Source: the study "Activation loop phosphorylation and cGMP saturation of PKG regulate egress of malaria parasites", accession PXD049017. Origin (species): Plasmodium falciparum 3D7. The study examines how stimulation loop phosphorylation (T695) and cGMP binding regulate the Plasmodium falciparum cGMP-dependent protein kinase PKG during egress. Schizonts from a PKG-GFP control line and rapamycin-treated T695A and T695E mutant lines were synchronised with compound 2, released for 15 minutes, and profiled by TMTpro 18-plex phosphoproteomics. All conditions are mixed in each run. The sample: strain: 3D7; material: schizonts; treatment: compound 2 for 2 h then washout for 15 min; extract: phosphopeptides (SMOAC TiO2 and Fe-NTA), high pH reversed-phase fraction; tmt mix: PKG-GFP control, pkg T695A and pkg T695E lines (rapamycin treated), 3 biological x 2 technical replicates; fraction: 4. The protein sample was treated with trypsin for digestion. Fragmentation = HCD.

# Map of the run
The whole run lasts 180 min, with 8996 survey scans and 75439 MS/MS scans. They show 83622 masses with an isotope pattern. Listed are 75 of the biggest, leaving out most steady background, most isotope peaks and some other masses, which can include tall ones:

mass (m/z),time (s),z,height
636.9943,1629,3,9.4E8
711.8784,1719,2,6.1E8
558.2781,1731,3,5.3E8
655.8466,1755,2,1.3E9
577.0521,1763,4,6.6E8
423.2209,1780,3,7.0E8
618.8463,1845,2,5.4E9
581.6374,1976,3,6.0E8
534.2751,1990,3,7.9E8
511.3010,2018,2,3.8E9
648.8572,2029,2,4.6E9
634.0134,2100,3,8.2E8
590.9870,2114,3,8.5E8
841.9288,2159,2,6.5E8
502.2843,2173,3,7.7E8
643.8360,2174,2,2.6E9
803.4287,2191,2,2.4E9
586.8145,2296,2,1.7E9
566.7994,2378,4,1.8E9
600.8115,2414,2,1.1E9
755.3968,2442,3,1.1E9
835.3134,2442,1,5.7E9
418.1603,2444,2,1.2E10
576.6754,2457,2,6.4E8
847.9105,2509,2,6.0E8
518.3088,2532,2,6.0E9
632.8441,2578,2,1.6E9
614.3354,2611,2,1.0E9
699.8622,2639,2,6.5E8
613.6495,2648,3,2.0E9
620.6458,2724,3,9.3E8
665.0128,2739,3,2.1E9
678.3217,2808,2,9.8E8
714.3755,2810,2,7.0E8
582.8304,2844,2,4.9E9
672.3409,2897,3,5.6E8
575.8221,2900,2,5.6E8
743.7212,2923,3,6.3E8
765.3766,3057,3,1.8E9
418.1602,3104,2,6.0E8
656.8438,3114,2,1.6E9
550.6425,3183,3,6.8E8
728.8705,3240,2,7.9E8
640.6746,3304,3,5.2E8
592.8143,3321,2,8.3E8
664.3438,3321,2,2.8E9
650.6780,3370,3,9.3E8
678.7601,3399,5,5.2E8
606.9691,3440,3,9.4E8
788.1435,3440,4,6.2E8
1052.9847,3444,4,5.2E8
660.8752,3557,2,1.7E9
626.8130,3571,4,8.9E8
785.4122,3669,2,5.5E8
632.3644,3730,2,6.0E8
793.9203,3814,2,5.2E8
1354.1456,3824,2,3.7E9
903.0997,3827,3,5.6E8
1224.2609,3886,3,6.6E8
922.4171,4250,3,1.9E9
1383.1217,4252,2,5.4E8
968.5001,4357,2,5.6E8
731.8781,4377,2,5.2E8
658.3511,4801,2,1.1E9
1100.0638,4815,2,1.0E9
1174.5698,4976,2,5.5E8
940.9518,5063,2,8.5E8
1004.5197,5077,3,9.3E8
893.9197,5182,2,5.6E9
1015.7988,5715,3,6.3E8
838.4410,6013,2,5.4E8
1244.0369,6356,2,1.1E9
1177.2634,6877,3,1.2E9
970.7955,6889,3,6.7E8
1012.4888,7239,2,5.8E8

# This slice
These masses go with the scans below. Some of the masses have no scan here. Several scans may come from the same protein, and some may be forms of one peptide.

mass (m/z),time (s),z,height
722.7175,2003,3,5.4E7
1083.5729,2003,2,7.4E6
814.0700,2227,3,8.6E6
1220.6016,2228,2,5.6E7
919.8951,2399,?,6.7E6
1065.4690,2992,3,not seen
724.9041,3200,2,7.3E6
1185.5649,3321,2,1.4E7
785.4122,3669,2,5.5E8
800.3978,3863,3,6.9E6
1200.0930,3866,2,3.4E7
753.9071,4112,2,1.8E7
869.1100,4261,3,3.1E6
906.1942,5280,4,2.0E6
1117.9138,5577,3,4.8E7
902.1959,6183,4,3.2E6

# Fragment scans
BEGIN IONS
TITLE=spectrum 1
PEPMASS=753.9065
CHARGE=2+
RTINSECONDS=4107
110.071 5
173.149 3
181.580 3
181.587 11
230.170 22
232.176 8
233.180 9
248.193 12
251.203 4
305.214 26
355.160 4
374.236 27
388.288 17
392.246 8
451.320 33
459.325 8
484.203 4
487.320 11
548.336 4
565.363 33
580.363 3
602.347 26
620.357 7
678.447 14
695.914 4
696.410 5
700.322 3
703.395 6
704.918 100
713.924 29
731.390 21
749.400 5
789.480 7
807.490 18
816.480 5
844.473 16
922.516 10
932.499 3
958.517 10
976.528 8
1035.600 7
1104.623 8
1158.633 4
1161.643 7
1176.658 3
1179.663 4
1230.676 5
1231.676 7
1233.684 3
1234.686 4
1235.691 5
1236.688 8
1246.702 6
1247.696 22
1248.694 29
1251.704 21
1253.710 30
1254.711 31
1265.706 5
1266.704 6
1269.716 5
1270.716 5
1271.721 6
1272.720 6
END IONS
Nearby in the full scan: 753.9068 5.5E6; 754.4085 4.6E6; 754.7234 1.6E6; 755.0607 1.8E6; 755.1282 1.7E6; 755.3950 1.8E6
Best match: (tmtpro)-S(ph)IDEINK(tmtpro) 0.99
Assigned peaks: 305.214: tag ion, 451.320: y1, 487.320: b2-H3PO4, 548.336: y2-NH3, 565.363: y2, 602.347: b3-H3PO4, 678.447: y3, 700.322: b3, 704.918: parent-H3PO4^2, 731.390: b4-H3PO4, 789.480: y4-H2O, 807.490: y4, 844.473: b5-H3PO4, 922.516: y5, 958.517: b6-H3PO4, 1035.600: y6

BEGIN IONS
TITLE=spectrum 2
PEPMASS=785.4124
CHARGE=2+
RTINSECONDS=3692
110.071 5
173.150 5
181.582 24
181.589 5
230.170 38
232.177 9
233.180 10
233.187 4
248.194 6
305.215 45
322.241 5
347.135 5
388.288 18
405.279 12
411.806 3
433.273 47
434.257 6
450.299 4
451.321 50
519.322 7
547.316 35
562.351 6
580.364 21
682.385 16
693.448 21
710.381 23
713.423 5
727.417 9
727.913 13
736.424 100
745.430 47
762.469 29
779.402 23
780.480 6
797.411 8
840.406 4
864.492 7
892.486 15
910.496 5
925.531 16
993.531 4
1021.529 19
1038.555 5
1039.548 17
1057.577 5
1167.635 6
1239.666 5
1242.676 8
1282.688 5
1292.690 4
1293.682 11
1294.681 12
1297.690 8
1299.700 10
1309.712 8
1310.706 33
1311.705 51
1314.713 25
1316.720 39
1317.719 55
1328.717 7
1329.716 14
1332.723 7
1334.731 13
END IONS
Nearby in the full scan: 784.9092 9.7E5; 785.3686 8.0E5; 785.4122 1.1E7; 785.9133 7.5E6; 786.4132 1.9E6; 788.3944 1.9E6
Best match: (tmtpro)-QNYS(ph)LEK(tmtpro) 0.99
Assigned peaks: 305.215: tag ion, 405.279: a1, 433.273: b1, 451.321: y1, 519.322: a2, 547.316: b2, 562.351: y2-H2O, 580.364: y2, 682.385: a3, 693.448: y3, 710.381: b3, 736.424: parent-H3PO4^2, 762.469: y4-H3PO4, 779.402: b4-H3PO4, 892.486: b5-H3PO4, 925.531: y5-H3PO4, 1021.529: b6-H3PO4

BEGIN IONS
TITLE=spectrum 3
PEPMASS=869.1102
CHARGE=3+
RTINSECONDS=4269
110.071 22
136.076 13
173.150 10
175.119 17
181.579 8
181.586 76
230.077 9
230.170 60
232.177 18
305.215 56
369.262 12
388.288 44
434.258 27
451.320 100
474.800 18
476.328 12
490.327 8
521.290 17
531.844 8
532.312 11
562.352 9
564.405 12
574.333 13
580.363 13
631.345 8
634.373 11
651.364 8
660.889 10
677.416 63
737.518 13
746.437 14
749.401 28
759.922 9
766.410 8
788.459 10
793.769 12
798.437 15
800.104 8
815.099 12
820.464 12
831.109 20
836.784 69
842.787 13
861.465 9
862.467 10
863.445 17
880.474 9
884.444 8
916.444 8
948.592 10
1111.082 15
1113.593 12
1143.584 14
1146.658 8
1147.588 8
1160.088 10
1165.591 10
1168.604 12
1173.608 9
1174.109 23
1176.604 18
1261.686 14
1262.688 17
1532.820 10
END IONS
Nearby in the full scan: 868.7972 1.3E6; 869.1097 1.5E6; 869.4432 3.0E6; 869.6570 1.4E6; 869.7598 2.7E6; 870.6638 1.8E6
Best match: (tmtpro)-ESIDNLGNVDT(ph)DNNIK(tmtpro)R 0.99
Assigned peaks: 175.119: y1, 305.215: tag ion, 434.258: b1, 474.800: y5^2, 521.290: b2, 532.312: y6^2, 631.345: y8-H3PO4^2, 634.373: b3, 749.401: b4, 766.410: y11-H3PO4^2, 863.445: b5, 948.592: y5, 1146.658: y7-H3PO4, 1147.588: b8, 1261.686: y8-H3PO4, 1262.688: y8-H3PO4+i

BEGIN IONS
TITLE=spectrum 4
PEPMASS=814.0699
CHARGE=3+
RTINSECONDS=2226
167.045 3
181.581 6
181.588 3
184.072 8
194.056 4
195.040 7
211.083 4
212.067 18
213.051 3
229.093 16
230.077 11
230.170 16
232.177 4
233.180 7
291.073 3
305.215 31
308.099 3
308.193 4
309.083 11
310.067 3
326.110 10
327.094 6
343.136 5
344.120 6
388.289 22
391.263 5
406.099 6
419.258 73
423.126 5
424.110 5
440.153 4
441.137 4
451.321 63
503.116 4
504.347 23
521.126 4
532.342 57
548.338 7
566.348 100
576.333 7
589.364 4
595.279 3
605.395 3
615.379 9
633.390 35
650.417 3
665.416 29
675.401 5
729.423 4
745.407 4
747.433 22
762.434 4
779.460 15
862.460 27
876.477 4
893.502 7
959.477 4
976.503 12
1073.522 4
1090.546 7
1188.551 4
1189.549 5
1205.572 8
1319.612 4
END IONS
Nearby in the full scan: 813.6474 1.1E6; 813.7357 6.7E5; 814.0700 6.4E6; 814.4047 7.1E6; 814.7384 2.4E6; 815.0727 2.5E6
Best match: (tmtpro)-NITNDNNDNNNNNVDK(tmtpro) 0.99
Assigned peaks: 229.093: internal-NN, 230.077: internal-ND, 305.215: tag ion, 343.136: internal-NNN, 344.120: internal-NDN, 391.263: a1, 419.258: b1, 451.321: y1, 504.347: a2, 532.342: b2, 548.338: y2-H2O, 566.348: y2, 605.395: a3, 615.379: b3-H2O, 633.390: b3, 665.416: y3, 729.423: b4-H2O, 747.433: b4, 762.434: y4-NH3, 779.460: y4, 862.460: b5, 876.477: y5-NH3, 893.502: y5, 959.477: b6-NH3, 976.503: b6, 1073.522: b7-NH3, 1090.546: b7, 1188.551: b8-NH3, 1189.549: b8-NH3+i, 1205.572: b8, 1319.612: b9

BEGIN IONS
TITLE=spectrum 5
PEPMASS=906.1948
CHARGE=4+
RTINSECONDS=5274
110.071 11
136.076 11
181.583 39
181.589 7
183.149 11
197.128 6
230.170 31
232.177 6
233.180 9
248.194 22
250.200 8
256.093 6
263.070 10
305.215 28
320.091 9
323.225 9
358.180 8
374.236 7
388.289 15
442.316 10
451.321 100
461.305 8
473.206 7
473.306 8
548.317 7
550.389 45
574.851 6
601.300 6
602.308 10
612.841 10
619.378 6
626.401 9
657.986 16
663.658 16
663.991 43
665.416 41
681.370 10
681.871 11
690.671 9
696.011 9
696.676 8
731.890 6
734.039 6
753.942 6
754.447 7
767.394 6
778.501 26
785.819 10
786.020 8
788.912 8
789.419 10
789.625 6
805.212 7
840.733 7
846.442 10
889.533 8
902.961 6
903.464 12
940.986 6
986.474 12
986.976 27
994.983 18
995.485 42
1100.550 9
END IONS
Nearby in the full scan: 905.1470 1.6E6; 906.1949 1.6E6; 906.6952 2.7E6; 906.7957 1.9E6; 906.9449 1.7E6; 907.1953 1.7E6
Best match: (tmtpro)-K(tmtpro)DNEEHTNNNS(ph)DPIM(ox)DGVELDVK(tmtpro) 0.98
Assigned peaks: 110.071: imm(H), 305.215: tag ion, 320.091: internal-M(ox)DG, 358.180: internal-PIM(ox), 451.321: y1, 473.206: internal-DPIM(ox), 548.317: b4^2, 550.389: y2, 602.308: b10^3, 612.841: b5^2, 665.416: y3, 681.370: b6^2, 681.871: b6^2+i, 731.890: b7^2, 778.501: y4, 788.912: b8^2, 789.419: b8^2+i, 889.533: y5-H2O, 902.961: b10^2, 903.464: b10^2+i, 994.983: b12-H3PO4^2

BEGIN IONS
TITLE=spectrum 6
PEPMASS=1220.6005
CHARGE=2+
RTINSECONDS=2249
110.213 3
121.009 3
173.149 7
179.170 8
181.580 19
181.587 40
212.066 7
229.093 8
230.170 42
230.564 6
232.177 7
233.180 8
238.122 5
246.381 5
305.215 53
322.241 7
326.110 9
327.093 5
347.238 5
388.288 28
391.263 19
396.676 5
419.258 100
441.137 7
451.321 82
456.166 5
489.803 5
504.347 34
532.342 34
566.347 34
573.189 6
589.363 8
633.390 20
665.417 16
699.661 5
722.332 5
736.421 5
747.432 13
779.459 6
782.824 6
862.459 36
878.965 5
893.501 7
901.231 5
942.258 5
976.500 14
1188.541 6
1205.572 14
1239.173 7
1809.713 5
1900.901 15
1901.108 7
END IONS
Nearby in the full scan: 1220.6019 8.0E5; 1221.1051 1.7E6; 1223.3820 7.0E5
The same neutral mass as scan 4, in a different charge state and at about the same time. The peaks in common include that scan's b5, b6, b8, y1, y2, y3, y4 and y5.
Best match: (tmtpro)-NITNDNNDNNNNNVDK(tmtpro) 0.99
Assigned peaks: 229.093: internal-NN, 305.215: tag ion, 391.263: a1, 419.258: b1, 451.321: y1, 504.347: a2, 532.342: b2, 566.347: y2, 633.390: b3, 665.417: y3, 747.432: b4, 779.459: y4, 862.459: b5, 893.501: y5, 976.500: b6, 1188.541: b8-NH3, 1205.572: b8

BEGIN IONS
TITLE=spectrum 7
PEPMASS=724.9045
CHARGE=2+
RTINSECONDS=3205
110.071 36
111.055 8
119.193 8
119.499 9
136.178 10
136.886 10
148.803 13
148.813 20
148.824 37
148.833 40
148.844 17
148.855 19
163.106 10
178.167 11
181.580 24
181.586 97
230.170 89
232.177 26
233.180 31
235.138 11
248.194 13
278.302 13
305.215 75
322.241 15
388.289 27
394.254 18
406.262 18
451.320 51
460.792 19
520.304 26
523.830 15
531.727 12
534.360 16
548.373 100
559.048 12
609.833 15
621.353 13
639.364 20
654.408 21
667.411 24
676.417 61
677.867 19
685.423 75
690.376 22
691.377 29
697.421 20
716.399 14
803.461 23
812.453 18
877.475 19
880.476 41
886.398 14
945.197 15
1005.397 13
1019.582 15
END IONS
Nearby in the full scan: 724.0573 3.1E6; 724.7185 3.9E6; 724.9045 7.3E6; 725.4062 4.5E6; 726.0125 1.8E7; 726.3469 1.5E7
Best match: (tmtpro)-TNTS(ph)IPK(tmtpro) 0.80
Assigned peaks: 305.215: tag ion, 406.262: b1, 451.320: y1, 520.304: b2, 548.373: y2, 621.353: b3, 690.376: b4-H3PO4, 803.461: b5-H3PO4

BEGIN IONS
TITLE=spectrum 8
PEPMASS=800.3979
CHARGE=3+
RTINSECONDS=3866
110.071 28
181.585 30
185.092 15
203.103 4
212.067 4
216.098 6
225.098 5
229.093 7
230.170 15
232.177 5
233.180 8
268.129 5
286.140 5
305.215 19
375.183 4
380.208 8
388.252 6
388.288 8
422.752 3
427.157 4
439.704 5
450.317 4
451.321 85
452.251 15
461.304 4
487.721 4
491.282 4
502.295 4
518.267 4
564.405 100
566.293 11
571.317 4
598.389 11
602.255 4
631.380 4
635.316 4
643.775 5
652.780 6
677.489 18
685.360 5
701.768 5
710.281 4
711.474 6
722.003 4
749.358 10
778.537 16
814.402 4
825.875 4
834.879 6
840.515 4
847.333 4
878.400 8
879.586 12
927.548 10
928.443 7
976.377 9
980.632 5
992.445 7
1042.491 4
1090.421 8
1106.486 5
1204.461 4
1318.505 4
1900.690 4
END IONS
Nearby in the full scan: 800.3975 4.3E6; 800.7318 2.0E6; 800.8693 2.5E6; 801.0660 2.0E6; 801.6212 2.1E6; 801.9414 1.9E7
Best match: (tmtpro)-M(ox)NS(ph)NENNNTTTTIIK(tmtpro) 0.99
Assigned peaks: 185.092: internal-TT-H2O, 203.103: internal-TT, 216.098: internal-NT, 229.093: internal-NN, 305.215: tag ion, 451.321: y1, 452.251: b1, 502.295: b2-CH4SO, 564.405: y2, 566.293: b2, 635.316: b3-H3PO4, 677.489: y3, 749.358: b4-H3PO4, 778.537: y4, 847.333: b4, 878.400: b5-H3PO4, 879.586: y5, 976.377: b5, 980.632: y6, 992.445: b6-H3PO4, 1090.421: b6, 1106.486: b7-H3PO4, 1204.461: b7, 1318.505: b8

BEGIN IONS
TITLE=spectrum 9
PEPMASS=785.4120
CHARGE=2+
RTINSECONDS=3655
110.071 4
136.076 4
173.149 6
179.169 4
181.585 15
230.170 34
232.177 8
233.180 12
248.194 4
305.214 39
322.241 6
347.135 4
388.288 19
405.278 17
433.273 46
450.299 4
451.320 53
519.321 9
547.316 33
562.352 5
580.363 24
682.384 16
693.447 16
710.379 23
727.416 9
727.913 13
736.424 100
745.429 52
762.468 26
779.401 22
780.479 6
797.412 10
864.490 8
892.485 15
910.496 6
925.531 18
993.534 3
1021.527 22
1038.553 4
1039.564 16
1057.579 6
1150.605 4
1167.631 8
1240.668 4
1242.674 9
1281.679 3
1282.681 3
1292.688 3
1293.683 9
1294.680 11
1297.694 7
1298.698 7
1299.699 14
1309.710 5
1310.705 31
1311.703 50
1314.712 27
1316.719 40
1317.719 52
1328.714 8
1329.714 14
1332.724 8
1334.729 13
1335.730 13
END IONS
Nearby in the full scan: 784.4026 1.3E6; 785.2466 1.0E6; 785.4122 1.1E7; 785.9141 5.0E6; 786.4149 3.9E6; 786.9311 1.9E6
Same precursor as scan 2. Shared peaks include that scan's b1, b2, b3, y1, y2 and y3.
Best match: (tmtpro)-QNYS(ph)LEK(tmtpro) 0.99
Assigned peaks: 136.076: imm(Y), 305.214: tag ion, 405.278: a1, 433.273: b1, 451.320: y1, 519.321: a2, 547.316: b2, 562.352: y2-H2O, 580.363: y2, 682.384: a3, 693.447: y3, 710.379: b3, 736.424: parent-H3PO4^2, 762.468: y4-H3PO4, 779.401: b4-H3PO4, 892.485: b5-H3PO4, 925.531: y5-H3PO4, 1021.527: b6-H3PO4

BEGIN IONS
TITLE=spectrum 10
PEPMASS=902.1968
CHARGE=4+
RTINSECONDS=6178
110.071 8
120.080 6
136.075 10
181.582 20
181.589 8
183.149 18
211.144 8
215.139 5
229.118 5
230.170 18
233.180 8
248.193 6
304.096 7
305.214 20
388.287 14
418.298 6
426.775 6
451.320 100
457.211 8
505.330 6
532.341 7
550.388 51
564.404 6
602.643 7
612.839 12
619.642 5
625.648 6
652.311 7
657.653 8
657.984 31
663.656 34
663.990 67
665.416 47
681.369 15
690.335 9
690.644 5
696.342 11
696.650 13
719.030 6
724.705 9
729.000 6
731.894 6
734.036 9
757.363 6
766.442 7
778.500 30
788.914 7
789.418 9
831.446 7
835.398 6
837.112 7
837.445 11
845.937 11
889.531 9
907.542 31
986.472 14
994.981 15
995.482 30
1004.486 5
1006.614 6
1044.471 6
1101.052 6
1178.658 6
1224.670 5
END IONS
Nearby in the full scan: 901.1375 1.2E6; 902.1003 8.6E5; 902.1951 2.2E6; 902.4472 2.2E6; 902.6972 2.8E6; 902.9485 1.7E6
Relative to scan 5, this peptide measures about 15.99 Da lighter. Shared peaks include scan 5's b5^2, b6^2, b7^2, b8^2, y1, y2, y3 and y4.
Best match: (tmtpro)-K(tmtpro)DNEEHTNNNS(ph)DPIMDGVELDVK(tmtpro) 0.99
Assigned peaks: 110.071: imm(H), 183.149: internal-PI-CO, 211.144: internal-PI, 229.118: internal-VE, 304.096: internal-MDG, 305.214: tag ion, 426.775: b2^2, 451.320: y1, 457.211: internal-DPIM, 550.388: y2, 612.839: b5^2, 665.416: y3, 681.369: b6^2, 731.894: b7^2, 778.500: y4, 788.914: b8^2, 789.418: b8^2+i, 845.937: b9^2, 889.531: y5-H2O, 907.542: y5, 994.981: b12-H3PO4^2, 995.482: b12-H3PO4^2+i, 1006.614: y6, 1178.658: y8, 1224.670: b5

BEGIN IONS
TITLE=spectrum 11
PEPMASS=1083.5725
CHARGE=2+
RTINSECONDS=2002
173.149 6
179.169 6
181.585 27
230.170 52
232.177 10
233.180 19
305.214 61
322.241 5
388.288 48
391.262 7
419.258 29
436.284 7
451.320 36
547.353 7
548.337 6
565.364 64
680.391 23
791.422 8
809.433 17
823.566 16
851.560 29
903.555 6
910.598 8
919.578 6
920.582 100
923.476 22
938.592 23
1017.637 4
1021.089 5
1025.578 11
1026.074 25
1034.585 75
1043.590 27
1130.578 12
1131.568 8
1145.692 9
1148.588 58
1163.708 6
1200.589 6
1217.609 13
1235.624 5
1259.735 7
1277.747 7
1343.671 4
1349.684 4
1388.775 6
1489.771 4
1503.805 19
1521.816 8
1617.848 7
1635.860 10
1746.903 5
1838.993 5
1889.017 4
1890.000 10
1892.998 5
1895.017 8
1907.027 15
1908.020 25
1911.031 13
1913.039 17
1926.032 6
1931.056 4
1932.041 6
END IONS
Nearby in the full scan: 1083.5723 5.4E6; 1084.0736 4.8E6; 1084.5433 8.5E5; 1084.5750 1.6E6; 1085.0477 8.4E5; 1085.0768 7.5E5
Best match: (tmtpro)-NK(tmtpro)S(ph)PQNEDNK(tmtpro) 0.99
Assigned peaks: 305.214: tag ion, 391.262: a1, 419.258: b1, 451.320: y1, 547.353: y2-H2O, 548.337: y2-NH3, 565.364: y2, 680.391: y3, 791.422: y4-H2O, 809.433: y4, 823.566: a2, 851.560: b2, 920.582: b3-H3PO4, 923.476: y5, 1017.637: b4-H3PO4, 1034.585: parent-H3PO4^2, 1130.578: y7-H2O, 1131.568: y7-NH3, 1145.692: b5-H3PO4, 1148.588: y7, 1217.609: y8-H3PO4, 1259.735: b6-H3PO4, 1388.775: b7-H3PO4, 1503.805: b8-H3PO4, 1617.848: b9-H3PO4

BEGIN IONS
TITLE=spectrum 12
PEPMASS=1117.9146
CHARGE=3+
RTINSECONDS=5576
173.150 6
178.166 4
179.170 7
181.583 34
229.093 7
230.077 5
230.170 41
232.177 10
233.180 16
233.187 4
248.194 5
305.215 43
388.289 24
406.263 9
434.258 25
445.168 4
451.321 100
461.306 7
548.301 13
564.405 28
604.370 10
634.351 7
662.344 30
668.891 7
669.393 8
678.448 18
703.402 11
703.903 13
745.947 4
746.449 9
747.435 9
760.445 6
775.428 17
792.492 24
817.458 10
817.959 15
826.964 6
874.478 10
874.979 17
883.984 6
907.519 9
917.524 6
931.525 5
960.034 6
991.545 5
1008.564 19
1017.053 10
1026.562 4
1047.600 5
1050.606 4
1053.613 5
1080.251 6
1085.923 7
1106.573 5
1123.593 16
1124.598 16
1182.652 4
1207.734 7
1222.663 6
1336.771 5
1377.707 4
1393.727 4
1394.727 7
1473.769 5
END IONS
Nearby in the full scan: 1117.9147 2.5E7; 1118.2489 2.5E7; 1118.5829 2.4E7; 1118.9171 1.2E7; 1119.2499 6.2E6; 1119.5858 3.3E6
Best match: (tmtpro)-ENNLK(tmtpro)ES(ph)IDNLGNVDTDNNIK(tmtpro) 0.99
Assigned peaks: 229.093: internal-NN, 230.077: internal-DN, 305.215: tag ion, 406.263: a1, 434.258: b1, 445.168: internal-TDNN, 451.321: y1, 548.301: b2, 564.405: y2, 604.370: b5^2, 634.351: a3, 662.344: b3, 668.891: b6^2, 669.393: b6^2+i, 678.448: y3, 703.402: b7-H3PO4^2, 703.903: b7-H3PO4^2+i, 747.435: a4, 775.428: b4, 792.492: y4, 817.458: b9-H3PO4^2, 817.959: b9-H3PO4^2+i, 874.478: b10-H3PO4^2, 874.979: b10-H3PO4^2+i, 907.519: y5, 991.545: y6-NH3, 1008.564: y6, 1106.573: y7-NH3, 1123.593: y7, 1124.598: y7+i, 1207.734: b5, 1222.663: y8, 1336.771: b6, 1393.727: y10, 1394.727: y10+i

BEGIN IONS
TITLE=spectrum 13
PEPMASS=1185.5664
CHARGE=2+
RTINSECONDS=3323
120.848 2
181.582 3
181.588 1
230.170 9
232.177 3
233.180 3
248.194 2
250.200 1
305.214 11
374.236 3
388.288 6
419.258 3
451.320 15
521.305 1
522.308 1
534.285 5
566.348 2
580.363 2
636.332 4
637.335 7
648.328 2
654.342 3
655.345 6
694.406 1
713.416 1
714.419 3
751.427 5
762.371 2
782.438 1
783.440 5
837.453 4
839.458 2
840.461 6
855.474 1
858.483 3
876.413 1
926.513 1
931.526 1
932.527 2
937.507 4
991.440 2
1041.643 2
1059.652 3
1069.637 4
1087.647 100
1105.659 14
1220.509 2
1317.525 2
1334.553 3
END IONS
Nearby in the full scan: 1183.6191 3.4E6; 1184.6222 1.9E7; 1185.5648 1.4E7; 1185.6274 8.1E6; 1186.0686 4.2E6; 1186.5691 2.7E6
Best match: (tmtpro)-NDNNNDNDNVWGNEK(tmtpro) 0.99
Assigned peaks: 305.214: tag ion, 419.258: b1, 451.320: y1, 534.285: b2, 580.363: y2, 648.328: b3, 694.406: y3, 751.427: y4, 762.371: b4, 876.413: b5, 937.507: y5, 991.440: b6, 1220.509: b8, 1317.525: b9-NH3, 1334.553: b9

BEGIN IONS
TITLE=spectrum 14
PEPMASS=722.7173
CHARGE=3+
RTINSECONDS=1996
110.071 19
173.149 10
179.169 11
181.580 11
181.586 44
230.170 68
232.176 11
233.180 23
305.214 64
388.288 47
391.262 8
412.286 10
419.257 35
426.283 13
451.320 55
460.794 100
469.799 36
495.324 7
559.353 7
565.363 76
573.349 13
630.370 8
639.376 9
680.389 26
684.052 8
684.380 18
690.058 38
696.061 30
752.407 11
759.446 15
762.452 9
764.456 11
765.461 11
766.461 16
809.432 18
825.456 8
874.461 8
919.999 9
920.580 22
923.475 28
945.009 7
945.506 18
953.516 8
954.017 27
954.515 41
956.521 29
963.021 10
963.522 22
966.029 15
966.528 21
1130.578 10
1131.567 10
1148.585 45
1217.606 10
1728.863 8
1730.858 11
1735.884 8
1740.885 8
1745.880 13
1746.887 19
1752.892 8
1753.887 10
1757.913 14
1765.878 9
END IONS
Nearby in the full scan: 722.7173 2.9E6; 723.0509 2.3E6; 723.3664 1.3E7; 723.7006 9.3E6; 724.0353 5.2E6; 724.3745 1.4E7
Same neutral mass as scan 11, in a different charge state and at about the same time. The peaks in common include that scan's b1, y1, y2, y3, y4, y5 and y7.
Best match: (tmtpro)-NK(tmtpro)S(ph)PQNEDNK(tmtpro) 0.99
Assigned peaks: 305.214: tag ion, 391.262: a1, 419.257: b1, 426.283: b2^2, 451.320: y1, 460.794: b3-H3PO4^2, 565.363: y2, 573.349: b5-H3PO4^2, 630.370: b6-H3PO4^2, 680.389: y3, 690.058: parent-H3PO4^3, 752.407: b8-H3PO4^2, 809.432: y4, 825.456: y9-H3PO4^2, 920.580: b3-H3PO4, 923.475: y5, 1130.578: y7-H2O, 1131.567: y7-NH3, 1148.585: y7, 1217.606: y8-H3PO4, 1730.858: y9-NH3

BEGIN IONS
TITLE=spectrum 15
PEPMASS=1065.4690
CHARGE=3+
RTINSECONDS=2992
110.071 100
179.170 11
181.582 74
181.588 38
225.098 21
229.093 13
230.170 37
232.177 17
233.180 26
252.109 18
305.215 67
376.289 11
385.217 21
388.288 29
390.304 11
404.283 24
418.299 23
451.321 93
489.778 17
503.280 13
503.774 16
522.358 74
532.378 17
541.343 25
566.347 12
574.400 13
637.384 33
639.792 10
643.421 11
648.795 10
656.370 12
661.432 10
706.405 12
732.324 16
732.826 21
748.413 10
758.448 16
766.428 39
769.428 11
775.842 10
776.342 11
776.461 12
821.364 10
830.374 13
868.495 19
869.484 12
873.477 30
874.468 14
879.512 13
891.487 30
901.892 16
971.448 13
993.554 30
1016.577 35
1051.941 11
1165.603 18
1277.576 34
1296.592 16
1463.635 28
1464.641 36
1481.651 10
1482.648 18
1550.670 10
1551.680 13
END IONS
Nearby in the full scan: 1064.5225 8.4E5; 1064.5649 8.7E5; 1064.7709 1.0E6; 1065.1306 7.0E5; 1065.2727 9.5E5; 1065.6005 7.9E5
Best match: (tmtpro)-IRSDDEC(cam)DADS(ph)HNEGDNIEDAK(tmtpro) via the M+1 peak 0.55 / (tmtpro)-IRS(ph)DDEC(cam)DADSHNEGDNIEDAK(tmtpro) via the M+1 peak 0.40
Positional isomers that this scan does not fully resolve.
Assigned peaks for the leading candidate: 110.071: imm(H), 252.109: internal-HN, 305.215: tag ion, 390.304: a1, 418.299: b1, 451.321: y1, 522.358: y2, 574.400: b2, 637.384: y3, 643.421: b3-H2O, 661.432: b3, 732.324: b10-H2O^2, 732.826: b10-H2O^2+i, 748.413: y4-H2O, 758.448: b4-H2O, 766.428: y4, 775.842: b11-H3PO4^2, 776.342: b11-H3PO4^2+i, 776.461: b4, 873.477: b5-H2O, 874.468: b5-NH3, 879.512: y5, 891.487: b5, 993.554: y6, 1051.941: b16-H3PO4^2, 1165.603: y8, 1277.576: b8-H2O, 1463.635: b10-H2O, 1464.641: b10-H2O+i, 1481.651: b10, 1482.648: b10+i, 1550.670: b11-H3PO4, 1551.680: b11-H3PO4+i

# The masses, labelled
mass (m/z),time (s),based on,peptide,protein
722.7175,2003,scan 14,(tmtpro)-NK(tmtpro)S(ph)PQNEDNK(tmtpro),histone acetyltransferase (Q8IB67)
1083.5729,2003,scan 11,(tmtpro)-NK(tmtpro)S(ph)PQNEDNK(tmtpro),histone acetyltransferase (Q8IB67)
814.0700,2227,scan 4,(tmtpro)-NITNDNNDNNNNNVDK(tmtpro),histone acetyltransferase (Q8IB67)
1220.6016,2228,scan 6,(tmtpro)-NITNDNNDNNNNNVDK(tmtpro),histone acetyltransferase (Q8IB67)
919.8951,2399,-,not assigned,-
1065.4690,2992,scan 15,(tmtpro)-IRSDDEC(cam)DADS(ph)HNEGDNIEDAK(tmtpro) via the M+1 peak (site uncertain),Deoxyhypusine synthase (Q8ILW8)
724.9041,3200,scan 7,(tmtpro)-TNTS(ph)IPK(tmtpro) (uncertain),"histone acetyltransferase (Q8IB67), if the peptide is right"
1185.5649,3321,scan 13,(tmtpro)-NDNNNDNDNVWGNEK(tmtpro),Deoxyhypusine synthase (Q8ILW8)
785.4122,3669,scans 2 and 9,(tmtpro)-QNYS(ph)LEK(tmtpro),histone acetyltransferase (Q8IB67)
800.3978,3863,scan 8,(tmtpro)-M(ox)NS(ph)NENNNTTTTIIK(tmtpro),histone acetyltransferase (Q8IB67)
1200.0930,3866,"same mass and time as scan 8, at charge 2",(tmtpro)-M(ox)NS(ph)NENNNTTTTIIK(tmtpro),histone acetyltransferase (Q8IB67)
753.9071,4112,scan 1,(tmtpro)-S(ph)IDEINK(tmtpro),Deoxyhypusine synthase (Q8ILW8)
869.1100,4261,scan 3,(tmtpro)-ESIDNLGNVDT(ph)DNNIK(tmtpro)R,histone acetyltransferase (Q8IB67)
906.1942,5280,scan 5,(tmtpro)-K(tmtpro)DNEEHTNNNS(ph)DPIM(ox)DGVELDVK(tmtpro),histone acetyltransferase (Q8IB67)
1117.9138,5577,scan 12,(tmtpro)-ENNLK(tmtpro)ES(ph)IDNLGNVDTDNNIK(tmtpro),histone acetyltransferase (Q8IB67)
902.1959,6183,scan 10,(tmtpro)-K(tmtpro)DNEEHTNNNS(ph)DPIMDGVELDVK(tmtpro),histone acetyltransferase (Q8IB67)

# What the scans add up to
- Scans 1, 13 and 15: 3 peptides of Deoxyhypusine synthase (PF3D7_1412600, Q8ILW8). These scans cover residues 13-34, 82-88 and 259-273 of its 496 residues.
- Scans 2, 3, 4, 5, 6, 8, 9, 10, 11, 12 and 14: 7 peptides of histone acetyltransferase (PF3D7_0823300, Q8IB67). These scans cover residues 664-678, 781-810 and 917-964 of its 1465 residues. Scan 7 may belong here too.